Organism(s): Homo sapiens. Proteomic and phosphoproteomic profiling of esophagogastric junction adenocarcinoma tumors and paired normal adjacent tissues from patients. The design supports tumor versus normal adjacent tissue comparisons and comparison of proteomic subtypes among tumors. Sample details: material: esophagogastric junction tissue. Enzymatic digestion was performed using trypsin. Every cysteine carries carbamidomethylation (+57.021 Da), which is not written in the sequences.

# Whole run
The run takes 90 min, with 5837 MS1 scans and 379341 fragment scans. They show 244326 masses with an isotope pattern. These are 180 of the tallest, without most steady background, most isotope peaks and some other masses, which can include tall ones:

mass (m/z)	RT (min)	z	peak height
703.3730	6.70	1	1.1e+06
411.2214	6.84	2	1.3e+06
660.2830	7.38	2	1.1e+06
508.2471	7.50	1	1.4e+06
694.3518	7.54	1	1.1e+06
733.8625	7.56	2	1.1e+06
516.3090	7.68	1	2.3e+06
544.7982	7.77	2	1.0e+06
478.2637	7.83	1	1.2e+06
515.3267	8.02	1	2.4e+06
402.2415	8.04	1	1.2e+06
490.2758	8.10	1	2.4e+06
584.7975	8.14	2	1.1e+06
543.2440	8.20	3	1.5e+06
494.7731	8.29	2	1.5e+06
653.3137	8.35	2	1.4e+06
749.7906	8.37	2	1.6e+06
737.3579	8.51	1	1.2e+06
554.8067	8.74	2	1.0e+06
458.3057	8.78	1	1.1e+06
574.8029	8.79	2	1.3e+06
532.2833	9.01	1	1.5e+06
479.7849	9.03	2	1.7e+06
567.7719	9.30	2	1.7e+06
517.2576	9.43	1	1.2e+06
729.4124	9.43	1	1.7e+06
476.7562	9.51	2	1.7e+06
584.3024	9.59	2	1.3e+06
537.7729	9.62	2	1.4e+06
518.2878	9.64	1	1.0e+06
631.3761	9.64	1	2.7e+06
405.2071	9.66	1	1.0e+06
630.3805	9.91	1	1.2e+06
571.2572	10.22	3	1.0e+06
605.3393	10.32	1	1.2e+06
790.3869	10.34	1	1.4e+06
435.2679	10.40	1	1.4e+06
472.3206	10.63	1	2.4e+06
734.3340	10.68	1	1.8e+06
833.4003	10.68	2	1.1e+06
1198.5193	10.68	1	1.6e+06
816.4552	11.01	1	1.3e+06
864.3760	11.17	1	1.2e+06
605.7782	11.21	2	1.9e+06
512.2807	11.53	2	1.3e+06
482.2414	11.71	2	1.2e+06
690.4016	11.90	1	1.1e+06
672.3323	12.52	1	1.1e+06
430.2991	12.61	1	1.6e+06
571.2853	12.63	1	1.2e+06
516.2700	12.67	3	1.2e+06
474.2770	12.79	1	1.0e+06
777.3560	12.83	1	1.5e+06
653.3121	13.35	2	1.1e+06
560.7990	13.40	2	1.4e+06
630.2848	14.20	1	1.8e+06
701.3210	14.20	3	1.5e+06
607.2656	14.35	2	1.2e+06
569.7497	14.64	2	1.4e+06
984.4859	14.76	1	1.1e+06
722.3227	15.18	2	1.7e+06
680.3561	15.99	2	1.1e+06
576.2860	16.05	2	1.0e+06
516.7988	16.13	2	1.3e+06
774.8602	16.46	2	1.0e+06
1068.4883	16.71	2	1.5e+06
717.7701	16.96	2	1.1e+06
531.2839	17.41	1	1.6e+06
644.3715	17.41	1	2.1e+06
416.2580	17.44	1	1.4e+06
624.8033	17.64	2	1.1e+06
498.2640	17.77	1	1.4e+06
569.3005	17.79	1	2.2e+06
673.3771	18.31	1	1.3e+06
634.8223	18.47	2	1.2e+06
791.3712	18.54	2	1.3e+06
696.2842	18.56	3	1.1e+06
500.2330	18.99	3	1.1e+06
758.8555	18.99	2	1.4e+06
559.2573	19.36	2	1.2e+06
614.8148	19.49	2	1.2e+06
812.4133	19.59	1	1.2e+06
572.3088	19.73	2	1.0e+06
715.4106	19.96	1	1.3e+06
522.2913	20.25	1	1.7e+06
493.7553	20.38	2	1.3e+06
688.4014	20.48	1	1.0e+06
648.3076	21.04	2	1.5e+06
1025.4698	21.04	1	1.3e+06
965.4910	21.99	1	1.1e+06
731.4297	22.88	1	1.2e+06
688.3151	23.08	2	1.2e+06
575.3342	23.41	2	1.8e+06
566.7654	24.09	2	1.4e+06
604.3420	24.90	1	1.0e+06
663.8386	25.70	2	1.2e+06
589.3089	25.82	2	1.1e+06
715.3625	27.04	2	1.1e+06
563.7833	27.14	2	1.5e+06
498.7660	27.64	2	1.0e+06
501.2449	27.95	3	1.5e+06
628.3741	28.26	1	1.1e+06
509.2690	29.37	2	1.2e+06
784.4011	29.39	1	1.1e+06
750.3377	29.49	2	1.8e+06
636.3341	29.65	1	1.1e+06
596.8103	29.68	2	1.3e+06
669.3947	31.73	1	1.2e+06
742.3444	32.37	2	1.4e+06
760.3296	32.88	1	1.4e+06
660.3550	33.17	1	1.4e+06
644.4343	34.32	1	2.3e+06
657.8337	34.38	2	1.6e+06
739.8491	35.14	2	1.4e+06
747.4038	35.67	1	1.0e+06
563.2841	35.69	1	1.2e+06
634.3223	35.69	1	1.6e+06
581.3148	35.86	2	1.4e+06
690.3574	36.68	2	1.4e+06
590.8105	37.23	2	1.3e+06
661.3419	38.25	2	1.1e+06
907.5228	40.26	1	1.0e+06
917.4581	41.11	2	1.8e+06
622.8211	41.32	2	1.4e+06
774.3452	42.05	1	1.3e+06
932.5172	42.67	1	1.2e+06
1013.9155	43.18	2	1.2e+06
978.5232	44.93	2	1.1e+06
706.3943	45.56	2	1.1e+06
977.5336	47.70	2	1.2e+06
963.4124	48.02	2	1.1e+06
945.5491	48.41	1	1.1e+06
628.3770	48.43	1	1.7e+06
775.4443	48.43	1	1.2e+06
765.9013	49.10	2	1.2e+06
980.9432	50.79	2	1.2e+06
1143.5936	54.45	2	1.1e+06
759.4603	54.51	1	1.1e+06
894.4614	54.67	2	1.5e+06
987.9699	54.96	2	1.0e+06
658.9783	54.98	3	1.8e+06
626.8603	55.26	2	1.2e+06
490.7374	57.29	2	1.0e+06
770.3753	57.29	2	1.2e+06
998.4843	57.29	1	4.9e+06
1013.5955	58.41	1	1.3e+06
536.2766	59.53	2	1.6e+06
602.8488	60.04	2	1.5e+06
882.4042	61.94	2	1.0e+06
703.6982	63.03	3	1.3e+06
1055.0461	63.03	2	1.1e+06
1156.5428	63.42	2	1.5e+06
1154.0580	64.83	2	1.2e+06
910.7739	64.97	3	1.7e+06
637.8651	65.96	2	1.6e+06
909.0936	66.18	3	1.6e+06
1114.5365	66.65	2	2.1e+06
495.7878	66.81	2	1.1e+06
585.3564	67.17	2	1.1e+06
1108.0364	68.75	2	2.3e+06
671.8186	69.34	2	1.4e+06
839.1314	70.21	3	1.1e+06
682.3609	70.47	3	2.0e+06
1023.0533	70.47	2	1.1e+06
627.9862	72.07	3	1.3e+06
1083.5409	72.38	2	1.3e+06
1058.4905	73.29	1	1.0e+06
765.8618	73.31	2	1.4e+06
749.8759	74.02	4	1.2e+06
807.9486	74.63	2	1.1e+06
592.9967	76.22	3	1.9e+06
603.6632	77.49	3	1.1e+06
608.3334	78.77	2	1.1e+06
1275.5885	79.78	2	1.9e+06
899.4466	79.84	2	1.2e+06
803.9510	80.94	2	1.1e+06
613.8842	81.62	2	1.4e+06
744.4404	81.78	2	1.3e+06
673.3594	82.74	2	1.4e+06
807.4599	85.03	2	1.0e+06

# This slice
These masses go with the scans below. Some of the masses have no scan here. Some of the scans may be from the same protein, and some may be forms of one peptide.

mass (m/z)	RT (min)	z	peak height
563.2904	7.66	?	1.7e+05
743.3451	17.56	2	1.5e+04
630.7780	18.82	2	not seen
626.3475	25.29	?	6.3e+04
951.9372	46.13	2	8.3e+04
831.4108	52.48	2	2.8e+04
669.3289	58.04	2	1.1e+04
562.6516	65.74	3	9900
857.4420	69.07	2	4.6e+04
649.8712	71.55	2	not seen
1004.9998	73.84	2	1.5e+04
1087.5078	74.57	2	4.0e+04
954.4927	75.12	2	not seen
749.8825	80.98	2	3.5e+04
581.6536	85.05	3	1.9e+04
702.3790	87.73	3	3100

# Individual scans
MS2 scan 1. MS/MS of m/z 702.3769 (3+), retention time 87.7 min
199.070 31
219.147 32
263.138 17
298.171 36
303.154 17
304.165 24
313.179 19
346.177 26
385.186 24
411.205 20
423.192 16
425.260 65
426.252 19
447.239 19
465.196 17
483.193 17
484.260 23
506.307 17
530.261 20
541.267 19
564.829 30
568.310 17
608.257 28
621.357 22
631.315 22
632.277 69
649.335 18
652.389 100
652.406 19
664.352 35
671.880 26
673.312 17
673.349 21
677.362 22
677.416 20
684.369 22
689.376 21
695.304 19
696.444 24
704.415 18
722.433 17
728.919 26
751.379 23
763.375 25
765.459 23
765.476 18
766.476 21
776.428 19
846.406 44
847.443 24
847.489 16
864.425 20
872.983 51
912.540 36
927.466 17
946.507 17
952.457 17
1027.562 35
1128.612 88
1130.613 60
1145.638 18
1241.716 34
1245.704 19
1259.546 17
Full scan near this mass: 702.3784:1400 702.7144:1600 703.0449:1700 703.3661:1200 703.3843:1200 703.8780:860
Peptide matches:
#1 QSFVGMLTITDFINILHR | strong
Fragment annotation: b2-17 at 199.070 | internal FVG at 304.165 | internal MLT at 346.177 | y3 at 425.260 | y10^2 at 621.357 | b6-18 at 632.277 | y5 at 652.389 | y11^2 at 671.880 | b7 at 763.375 | y6 at 765.476 | b8-18 at 846.406 | b8 at 864.425 | y7 at 912.540 | y8 at 1027.562 | y9 at 1128.612 | y10 at 1241.716

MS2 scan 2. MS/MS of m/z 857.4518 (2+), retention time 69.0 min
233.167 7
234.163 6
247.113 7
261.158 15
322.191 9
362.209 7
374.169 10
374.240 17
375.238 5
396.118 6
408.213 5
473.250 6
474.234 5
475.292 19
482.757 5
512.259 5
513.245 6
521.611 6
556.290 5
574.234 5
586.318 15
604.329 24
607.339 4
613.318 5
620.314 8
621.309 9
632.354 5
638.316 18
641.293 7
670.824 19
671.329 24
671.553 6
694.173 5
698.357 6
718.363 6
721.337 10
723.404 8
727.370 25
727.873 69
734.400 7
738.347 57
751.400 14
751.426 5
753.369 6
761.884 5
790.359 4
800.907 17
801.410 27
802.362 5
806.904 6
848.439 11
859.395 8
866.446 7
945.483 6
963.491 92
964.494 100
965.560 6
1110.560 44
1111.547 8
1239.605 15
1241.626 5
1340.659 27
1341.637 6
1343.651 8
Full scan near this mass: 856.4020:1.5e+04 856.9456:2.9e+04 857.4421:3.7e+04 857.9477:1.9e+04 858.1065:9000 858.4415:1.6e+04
Peptide matches:
#1 LFITEFPKPEFMSK | very strong
Fragment annotation: a2 at 233.167 | b2 at 261.158 | internal FIT at 362.209 | internal EFP at 374.169 | b3 at 374.240 | y8-18^2 at 473.250 | b4 at 475.292 | y4 at 512.259 | b5-18 at 586.318 | b5 at 604.329 | y10^2 at 620.314 | y5 at 641.293 | y11^2 at 670.824 | y11^2 M+1 at 671.329 | y12-18^2 at 718.363 | y6-17 at 721.337 | a6 at 723.404 | y12^2 at 727.370 | y6 at 738.347 | b6 at 751.400 | y13^2 at 800.907 | y13^2 M+1 at 801.410 | b7 at 848.439 | y7 at 866.446 | y8-18 at 945.483 | y8 at 963.491 | y8 M+1 at 964.494 | y9 at 1110.560 | y10 at 1239.605 | y11 at 1340.659

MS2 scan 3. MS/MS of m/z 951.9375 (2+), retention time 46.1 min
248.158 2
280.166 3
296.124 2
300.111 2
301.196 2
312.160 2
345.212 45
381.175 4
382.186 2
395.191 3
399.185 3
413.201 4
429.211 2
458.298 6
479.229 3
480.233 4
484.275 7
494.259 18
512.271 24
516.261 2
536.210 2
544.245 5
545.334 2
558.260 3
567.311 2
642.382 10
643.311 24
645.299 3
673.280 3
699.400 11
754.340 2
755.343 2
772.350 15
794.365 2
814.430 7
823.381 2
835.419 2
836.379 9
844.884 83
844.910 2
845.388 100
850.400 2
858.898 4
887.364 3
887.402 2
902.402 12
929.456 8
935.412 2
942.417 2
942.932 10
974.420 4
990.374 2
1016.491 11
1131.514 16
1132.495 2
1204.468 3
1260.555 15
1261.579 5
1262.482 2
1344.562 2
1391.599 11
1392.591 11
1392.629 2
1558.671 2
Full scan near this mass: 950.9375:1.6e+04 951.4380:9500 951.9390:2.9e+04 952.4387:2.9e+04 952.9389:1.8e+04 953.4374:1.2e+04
Peptide matches:
#1 VDPSLMEDSDDGPSLPTK | very strong
Fragment annotation: y2 at 248.158 | b3 at 312.160 | y3 at 345.212 | b4-18 at 381.175 | b4 at 399.185 | internal DPSL at 413.201 | y4 at 458.298 | a5 at 484.275 | b5-18 at 494.259 | b5 at 512.271 | y5 at 545.334 | internal PSLME at 558.260 | y6 at 642.382 | b6 at 643.311 | y7 at 699.400 | b7-18 at 754.340 | b7 at 772.350 | y8 at 814.430 | y16-17^2 at 836.379 | y16^2 at 844.884 | y16^2 M+1 at 845.388 | b8 at 887.364 | y17^2 at 902.402 | y9 at 929.456 | precursor-18^2 at 942.932 | b9 at 974.420 | y10 at 1016.491 | y11 at 1131.514 | b11 at 1204.468 | y12 at 1260.555 | y13 at 1391.599 | y13 M+1 at 1392.591 | b15 at 1558.671

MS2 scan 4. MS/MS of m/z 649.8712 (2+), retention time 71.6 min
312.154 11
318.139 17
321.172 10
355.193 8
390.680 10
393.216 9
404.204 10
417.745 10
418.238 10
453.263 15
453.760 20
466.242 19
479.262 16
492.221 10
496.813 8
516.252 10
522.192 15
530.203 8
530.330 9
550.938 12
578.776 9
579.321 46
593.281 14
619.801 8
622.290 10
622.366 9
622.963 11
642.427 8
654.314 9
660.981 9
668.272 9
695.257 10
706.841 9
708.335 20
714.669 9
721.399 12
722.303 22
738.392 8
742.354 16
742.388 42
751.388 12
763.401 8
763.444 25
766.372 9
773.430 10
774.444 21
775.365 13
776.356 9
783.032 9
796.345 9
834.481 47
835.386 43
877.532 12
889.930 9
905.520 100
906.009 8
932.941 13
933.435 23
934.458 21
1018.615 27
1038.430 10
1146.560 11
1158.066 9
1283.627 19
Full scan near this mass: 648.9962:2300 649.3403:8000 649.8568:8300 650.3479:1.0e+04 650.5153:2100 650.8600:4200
Peptide matches:
#1 LHNTIALAALVY | very strong
Fragment annotation: b8^2 at 417.745 | b9^2 at 453.263 | b4 at 466.242 | b5 at 579.321 | b7 at 763.444 | b8 at 834.481 | b9 at 905.520

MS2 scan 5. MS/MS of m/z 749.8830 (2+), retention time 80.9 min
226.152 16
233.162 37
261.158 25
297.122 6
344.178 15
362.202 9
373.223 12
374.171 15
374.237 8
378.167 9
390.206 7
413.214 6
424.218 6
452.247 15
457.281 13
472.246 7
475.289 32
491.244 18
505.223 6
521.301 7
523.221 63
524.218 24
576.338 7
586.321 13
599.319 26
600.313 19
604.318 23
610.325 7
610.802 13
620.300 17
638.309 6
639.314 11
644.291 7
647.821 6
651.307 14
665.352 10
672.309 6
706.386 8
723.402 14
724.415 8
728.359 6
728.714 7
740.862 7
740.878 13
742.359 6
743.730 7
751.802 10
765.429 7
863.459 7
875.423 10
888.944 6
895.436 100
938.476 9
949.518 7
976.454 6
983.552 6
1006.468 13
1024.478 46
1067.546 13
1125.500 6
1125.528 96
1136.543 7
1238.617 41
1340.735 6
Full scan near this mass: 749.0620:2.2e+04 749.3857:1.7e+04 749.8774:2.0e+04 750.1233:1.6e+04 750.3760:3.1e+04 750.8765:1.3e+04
Relative to scan 2, this peptide measures about 215.14 Da lighter. Recurring here: scan 2's b2, b3 and b4. Moved by the same mass: scan 2's y4 to 297.122 (y2 here), y6 to 523.221 (y4 here), y7 to 651.307 (y5 here), y9 to 895.436 (y7 here), y10 to 1024.478 (y8 here).
Peptide matches:
#1 LFITEFPKPEFM | very strong
Fragment annotation: internal PK at 226.152 | a2 at 233.162 | b2 at 261.158 | y2 at 297.122 | internal ITE at 344.178 | internal FPK at 373.223 | internal EFP at 374.171 | b3 at 374.237 | internal TEF at 378.167 | internal PKPE at 452.247 | b4-18 at 457.281 | b4 at 475.289 | y4 at 523.221 | b5-18 at 586.321 | internal PKPEF at 599.319 | y10-18^2 at 610.802 | y5 at 651.307 | precursor-18^2 at 740.878 | y7 at 895.436 | y8-18 at 1006.468 | y8 at 1024.478 | y9 at 1125.528 | y10 at 1238.617

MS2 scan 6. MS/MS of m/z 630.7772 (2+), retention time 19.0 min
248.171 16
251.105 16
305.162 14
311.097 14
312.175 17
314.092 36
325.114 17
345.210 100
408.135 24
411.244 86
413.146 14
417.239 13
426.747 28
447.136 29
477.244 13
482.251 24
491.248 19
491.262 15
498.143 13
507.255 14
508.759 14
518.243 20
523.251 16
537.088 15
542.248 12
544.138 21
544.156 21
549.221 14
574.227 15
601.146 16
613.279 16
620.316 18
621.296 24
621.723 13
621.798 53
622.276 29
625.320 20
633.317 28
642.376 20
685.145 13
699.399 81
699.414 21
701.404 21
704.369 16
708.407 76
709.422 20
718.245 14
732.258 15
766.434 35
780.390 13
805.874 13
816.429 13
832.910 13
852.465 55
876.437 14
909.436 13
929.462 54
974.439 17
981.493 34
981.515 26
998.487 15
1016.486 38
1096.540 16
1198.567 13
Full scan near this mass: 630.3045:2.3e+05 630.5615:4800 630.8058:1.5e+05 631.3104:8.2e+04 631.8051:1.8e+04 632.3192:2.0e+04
Against scan 3, the neutral mass is about 642.32 Da lighter. Recurring here: that scan's y3, y6, y7, y9 and y10.
Peptide matches:
#1 EDSDDGPSLPTK | very strong
Fragment annotation: b3-18 at 314.092 | y3 at 345.210 | b4 at 447.136 | b5-18 at 544.156 | precursor-17^2 at 622.276 | y6 at 642.376 | y7 at 699.399 | y9 at 929.462 | y10-18 at 998.487 | y10 at 1016.486

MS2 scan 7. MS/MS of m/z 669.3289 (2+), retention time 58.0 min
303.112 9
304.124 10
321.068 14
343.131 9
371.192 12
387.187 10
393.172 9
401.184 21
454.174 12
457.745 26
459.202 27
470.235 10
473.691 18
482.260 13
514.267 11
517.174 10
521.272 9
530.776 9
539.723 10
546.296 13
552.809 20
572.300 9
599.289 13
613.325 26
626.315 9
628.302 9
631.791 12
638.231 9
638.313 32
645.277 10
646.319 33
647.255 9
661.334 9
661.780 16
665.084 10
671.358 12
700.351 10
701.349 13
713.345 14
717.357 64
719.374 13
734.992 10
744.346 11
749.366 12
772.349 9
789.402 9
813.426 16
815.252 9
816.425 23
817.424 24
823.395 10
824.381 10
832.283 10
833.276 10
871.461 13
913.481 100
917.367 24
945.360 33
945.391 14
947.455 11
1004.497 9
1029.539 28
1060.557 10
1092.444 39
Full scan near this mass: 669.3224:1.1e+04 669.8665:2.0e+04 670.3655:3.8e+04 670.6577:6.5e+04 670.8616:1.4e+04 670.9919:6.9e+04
Peptide matches:
#1 SLEELQIGTYAN | weak
Fragment annotation: b4 at 459.202 | b5 at 572.300 | y6 at 638.313 | b6 at 700.351 | b7 at 813.426

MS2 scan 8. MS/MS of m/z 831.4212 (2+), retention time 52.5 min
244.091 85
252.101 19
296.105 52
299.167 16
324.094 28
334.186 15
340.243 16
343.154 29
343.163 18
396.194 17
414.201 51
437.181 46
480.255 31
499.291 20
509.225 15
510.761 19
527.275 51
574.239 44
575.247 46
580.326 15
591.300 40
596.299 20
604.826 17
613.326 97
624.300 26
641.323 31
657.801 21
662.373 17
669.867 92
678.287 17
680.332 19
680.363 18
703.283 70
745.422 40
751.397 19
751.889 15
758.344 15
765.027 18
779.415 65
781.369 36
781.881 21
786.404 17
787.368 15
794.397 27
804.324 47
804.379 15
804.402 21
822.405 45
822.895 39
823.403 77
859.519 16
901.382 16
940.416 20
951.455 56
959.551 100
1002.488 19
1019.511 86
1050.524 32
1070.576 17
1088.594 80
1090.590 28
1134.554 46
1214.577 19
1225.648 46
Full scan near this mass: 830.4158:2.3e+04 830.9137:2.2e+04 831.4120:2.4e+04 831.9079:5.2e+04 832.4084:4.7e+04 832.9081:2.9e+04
Peptide matches:
#1 CYLHETLETIINR | very strong
Fragment annotation: a2 at 296.105 | b2 at 324.094 | b3 at 437.181 | b4 at 574.239 | y10^2 at 613.326 | y11^2 at 669.867 | b5 at 703.283 | y6 at 745.422 | y12^2 at 751.397 | b6 at 804.324 | precursor-18^2 at 822.405 | precursor-17^2 at 822.895 | precursor-17^2 M+1 at 823.403 | y8 at 959.551 | y9-18 at 1070.576 | y9 at 1088.594 | y10 at 1225.648

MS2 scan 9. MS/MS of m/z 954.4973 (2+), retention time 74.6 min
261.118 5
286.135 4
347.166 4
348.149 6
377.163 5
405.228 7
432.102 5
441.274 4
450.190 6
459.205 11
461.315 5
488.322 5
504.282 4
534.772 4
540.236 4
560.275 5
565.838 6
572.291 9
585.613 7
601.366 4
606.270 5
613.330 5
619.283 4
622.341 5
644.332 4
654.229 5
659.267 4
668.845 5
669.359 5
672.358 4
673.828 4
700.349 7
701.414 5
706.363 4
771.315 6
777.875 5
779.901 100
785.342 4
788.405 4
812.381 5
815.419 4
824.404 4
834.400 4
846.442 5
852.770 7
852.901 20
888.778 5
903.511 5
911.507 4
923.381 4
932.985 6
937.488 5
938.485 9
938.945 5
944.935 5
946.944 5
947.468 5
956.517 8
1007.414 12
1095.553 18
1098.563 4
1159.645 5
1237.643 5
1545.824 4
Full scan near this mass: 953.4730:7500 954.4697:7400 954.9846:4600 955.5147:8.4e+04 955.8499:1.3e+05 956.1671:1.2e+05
Peptide matches:
#1 SLEELQIGTYANIAMVR | strong
Fragment annotation: y3 at 405.228 | b4 at 459.205 | b5 at 572.291 | y12^2 at 668.845 | a6 at 672.358 | b6 at 700.349 | y8 at 937.488 | y10 at 1095.553

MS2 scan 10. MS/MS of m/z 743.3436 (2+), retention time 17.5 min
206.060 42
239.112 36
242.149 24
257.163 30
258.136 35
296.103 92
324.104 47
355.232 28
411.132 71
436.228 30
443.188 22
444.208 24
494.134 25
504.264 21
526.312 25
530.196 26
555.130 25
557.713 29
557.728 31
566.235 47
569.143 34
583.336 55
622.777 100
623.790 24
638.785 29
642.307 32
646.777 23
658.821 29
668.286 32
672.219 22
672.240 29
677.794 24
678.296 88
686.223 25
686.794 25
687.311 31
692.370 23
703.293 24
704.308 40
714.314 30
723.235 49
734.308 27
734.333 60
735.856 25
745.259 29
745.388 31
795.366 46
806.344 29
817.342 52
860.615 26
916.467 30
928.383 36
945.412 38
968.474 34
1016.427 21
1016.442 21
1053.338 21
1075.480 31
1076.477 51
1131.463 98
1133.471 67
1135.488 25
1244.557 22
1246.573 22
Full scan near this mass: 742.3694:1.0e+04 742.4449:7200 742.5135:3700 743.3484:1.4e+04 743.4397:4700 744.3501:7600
Peptide matches:
#1 LQIN[+0.9840]AQNCVHCK | weak
Fragment annotation: b2 at 242.149 | b3 at 355.232 | y3 at 444.208 | y9-17^2 at 557.728 | y9^2 at 566.235 | y10^2 at 622.777 | y11-17^2 at 678.296 | y5 at 703.293 | precursor-18^2 at 734.333 | y6 at 817.342 | y7-17 at 928.383 | y7 at 945.412 | y8 at 1016.442 | y9 at 1131.463 | y10 at 1244.557

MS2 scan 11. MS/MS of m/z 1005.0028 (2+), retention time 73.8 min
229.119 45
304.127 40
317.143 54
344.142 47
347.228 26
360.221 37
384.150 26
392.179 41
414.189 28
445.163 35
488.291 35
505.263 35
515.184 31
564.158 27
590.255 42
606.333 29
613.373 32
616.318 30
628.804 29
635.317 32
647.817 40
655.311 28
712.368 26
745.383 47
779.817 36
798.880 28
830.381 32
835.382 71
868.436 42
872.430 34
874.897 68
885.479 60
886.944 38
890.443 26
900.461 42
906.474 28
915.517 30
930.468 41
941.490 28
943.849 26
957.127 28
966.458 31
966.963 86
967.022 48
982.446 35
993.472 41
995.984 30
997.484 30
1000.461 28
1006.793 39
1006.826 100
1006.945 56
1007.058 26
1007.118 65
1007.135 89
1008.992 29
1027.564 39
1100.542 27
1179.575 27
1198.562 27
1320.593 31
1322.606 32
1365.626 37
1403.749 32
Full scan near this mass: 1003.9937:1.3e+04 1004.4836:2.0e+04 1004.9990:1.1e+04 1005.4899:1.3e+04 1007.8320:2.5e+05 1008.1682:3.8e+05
Peptide matches:
#1 EVYLQDSFKPLVCISPN | very strong
Fragment annotation: b2 at 229.119 | y3 at 317.143 | b3 at 392.179 | b4 at 505.263 | y5 at 590.255 | b7 at 835.382 | b15^2 at 890.443 | b16-17^2 at 930.468 | b8 at 982.446 | precursor-18^2 at 995.984 | y9 at 1027.564

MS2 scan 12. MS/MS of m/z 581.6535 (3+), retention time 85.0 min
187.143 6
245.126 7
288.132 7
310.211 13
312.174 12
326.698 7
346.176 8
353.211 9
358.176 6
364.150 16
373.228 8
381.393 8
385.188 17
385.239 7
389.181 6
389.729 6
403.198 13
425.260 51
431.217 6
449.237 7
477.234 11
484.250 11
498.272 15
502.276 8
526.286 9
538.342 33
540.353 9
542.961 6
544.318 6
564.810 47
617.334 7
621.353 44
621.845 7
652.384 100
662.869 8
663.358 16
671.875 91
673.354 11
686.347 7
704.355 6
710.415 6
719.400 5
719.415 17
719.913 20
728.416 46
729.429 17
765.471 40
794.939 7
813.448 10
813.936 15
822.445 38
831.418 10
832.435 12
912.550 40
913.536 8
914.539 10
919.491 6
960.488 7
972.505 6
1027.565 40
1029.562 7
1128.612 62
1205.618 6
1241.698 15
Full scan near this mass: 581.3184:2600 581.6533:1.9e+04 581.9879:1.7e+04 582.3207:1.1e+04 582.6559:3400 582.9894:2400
Relative to scan 1, the neutral mass is about 362.17 Da lighter. Shared peaks include that scan's y5, y6, y7, y8, y9, y10, y10^2 and y11^2.
Peptide matches:
#1 VGMLTITDFINILHR | very strong
Fragment annotation: b3 at 288.132 | y2 at 312.174 | y5^2 at 326.698 | internal MLT at 346.176 | internal TDF at 364.150 | internal GMLT at 403.198 | y3 at 425.260 | internal ITDF at 477.234 | b5-18 at 484.250 | y4 at 538.342 | y9^2 at 564.810 | y10^2 at 621.353 | y5 at 652.384 | y11-18^2 at 662.869 | y11-17^2 at 663.358 | y11^2 at 671.875 | y12-18^2 at 719.415 | y12-17^2 at 719.913 | y12^2 at 728.416 | y6 at 765.471 | y14-18^2 at 813.448 | y14-17^2 at 813.936 | y14^2 at 822.445 | b8 at 831.418 | y7 at 912.550 | b9-18 at 960.488 | y8 at 1027.565 | y9 at 1128.612 | b11 at 1205.618 | y10 at 1241.698

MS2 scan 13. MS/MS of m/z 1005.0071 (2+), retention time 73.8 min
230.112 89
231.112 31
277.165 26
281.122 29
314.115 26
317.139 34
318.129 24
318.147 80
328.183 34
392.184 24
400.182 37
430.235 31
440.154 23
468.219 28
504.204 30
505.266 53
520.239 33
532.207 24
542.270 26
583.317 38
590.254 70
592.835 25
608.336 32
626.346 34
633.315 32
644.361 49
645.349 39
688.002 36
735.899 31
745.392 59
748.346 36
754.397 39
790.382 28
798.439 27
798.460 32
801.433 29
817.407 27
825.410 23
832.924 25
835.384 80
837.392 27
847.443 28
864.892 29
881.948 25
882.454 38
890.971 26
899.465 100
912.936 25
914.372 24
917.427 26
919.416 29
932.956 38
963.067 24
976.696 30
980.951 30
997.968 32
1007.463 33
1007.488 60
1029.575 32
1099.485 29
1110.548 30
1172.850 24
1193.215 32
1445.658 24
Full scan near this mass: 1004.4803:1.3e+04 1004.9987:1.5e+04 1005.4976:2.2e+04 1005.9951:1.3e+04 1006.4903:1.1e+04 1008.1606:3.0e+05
Same precursor as scan 11 and at about the same time. The peaks in common include that scan's b3, b4, b7 and y5.
Peptide matches:
#1 EVYLQDSFKPLVCISPN | very strong
Fragment annotation: y2 at 230.112 | b3 at 392.184 | y4 at 430.235 | b4 at 505.266 | internal YLQD at 520.239 | y5 at 590.254 | b5 at 633.315 | b6 at 748.346 | b13^2 at 790.382 | b7 at 835.384 | b15-17^2 at 881.948 | y8-17 at 882.454 | y8 at 899.465 | b9 at 1110.548

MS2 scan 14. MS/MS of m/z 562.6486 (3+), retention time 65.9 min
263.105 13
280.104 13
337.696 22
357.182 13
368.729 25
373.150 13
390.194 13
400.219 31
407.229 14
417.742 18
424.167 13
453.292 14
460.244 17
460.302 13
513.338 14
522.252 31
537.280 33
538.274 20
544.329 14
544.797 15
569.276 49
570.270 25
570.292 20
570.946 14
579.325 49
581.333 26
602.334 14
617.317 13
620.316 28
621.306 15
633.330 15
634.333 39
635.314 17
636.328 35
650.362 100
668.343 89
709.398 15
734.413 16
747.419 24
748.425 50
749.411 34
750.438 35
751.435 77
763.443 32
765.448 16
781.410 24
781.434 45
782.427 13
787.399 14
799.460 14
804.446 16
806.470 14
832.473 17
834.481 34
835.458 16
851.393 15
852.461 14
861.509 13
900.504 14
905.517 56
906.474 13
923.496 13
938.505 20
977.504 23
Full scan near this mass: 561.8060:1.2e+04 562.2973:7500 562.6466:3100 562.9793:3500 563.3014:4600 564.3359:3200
Against scan 4, this peptide measures about 387.20 Da heavier. Shared peaks include that scan's b5, b7, b8, b8^2 and b9.
Peptide matches:
#1 LHNTIALAALVYCVK | very strong
Fragment annotation: internal NTIA at 400.219 | b8^2 at 417.742 | y4 at 569.276 | b5 at 579.325 | y11-17^2 at 602.334 | b6-17 at 633.330 | b6 at 650.362 | y5 at 668.343 | y13-18^2 at 709.398 | b7 at 763.443 | y6 at 781.434 | b8 at 834.481 | y7 at 852.461 | b9 at 905.517 | y8-17 at 906.474 | y8 at 923.496

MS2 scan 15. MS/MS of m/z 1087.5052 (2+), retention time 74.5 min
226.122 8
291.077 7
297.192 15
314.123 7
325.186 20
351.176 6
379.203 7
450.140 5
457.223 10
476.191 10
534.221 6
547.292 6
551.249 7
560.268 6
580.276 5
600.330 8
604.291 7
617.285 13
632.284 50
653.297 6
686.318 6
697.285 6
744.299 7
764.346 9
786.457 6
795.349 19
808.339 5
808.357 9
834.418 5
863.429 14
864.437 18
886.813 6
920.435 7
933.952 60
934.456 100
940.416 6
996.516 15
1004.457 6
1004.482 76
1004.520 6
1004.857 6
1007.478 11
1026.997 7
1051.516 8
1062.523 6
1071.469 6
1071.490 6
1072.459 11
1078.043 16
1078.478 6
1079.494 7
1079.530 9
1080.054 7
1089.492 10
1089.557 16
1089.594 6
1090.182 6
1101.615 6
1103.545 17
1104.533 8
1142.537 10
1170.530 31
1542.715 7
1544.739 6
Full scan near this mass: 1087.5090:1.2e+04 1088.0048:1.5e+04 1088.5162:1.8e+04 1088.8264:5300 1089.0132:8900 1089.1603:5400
Peptide matches:
#1 FCPAGVYEFVPVEQGDGFR | very strong
Fragment annotation: internal PAGV at 325.186 | y3 at 379.203 | b4 at 476.191 | y5-17 at 534.221 | y5 at 551.249 | a6 at 604.291 | b6 at 632.284 | b7 at 795.349 | y7 at 808.357 | y17^2 at 933.952 | y17^2 M+1 at 934.456 | y9 at 1004.482 | b9 at 1071.469 | precursor-18^2 at 1078.478 | y10 at 1103.545 | a10 at 1142.537 | b10 at 1170.530 | y13 at 1542.715

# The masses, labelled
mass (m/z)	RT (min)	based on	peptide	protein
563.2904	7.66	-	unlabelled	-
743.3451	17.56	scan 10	LQIN[+0.9840]AQNCVHCK (uncertain)	ETFDH, if the peptide is right
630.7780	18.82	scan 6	EDSDDGPSLPTK	RER1
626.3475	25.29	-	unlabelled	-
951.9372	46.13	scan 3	VDPSLMEDSDDGPSLPTK	RER1
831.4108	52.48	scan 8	CYLHETLETIINR	PRKAG1
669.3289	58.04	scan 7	SLEELQIGTYAN (uncertain)	PRKAG1, if the peptide is right
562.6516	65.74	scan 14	LHNTIALAALVYCVK	TMEM11
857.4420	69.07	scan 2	LFITEFPKPEFMSK	PRKAG1
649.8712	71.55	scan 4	LHNTIALAALVY	TMEM11
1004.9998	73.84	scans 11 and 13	EVYLQDSFKPLVCISPN	PRKAG1
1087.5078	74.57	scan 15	FCPAGVYEFVPVEQGDGFR	ETFDH
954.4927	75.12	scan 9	SLEELQIGTYANIAMVR	PRKAG1
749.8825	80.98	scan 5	LFITEFPKPEFM	PRKAG1
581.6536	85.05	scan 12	VGMLTITDFINILHR	PRKAG1 (or a close relative)
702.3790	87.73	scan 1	QSFVGMLTITDFINILHR	PRKAG1 (or a close relative)

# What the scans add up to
- Scans 1, 2, 5, 8, 9, 11, 12 and 13: 7 peptides of 5'-AMP-activated protein kinase subunit gamma-1 (PRKAG1, P54619). These scans cover residues 80-97, 119-135, 178-208 and 279-291 of its 331 residues. 2 of the peptides could also come from a close relative. Scan 7 may belong here too.
- Scans 3 and 6: 2 peptides of Protein RER1 (RER1, O15258). These scans cover residues 87-104 of its 196 residues.
- Scans 4 and 14: 2 peptides of Transmembrane protein 11, mitochondrial (TMEM11, P17152). These scans cover residues 170-184 of its 192 residues.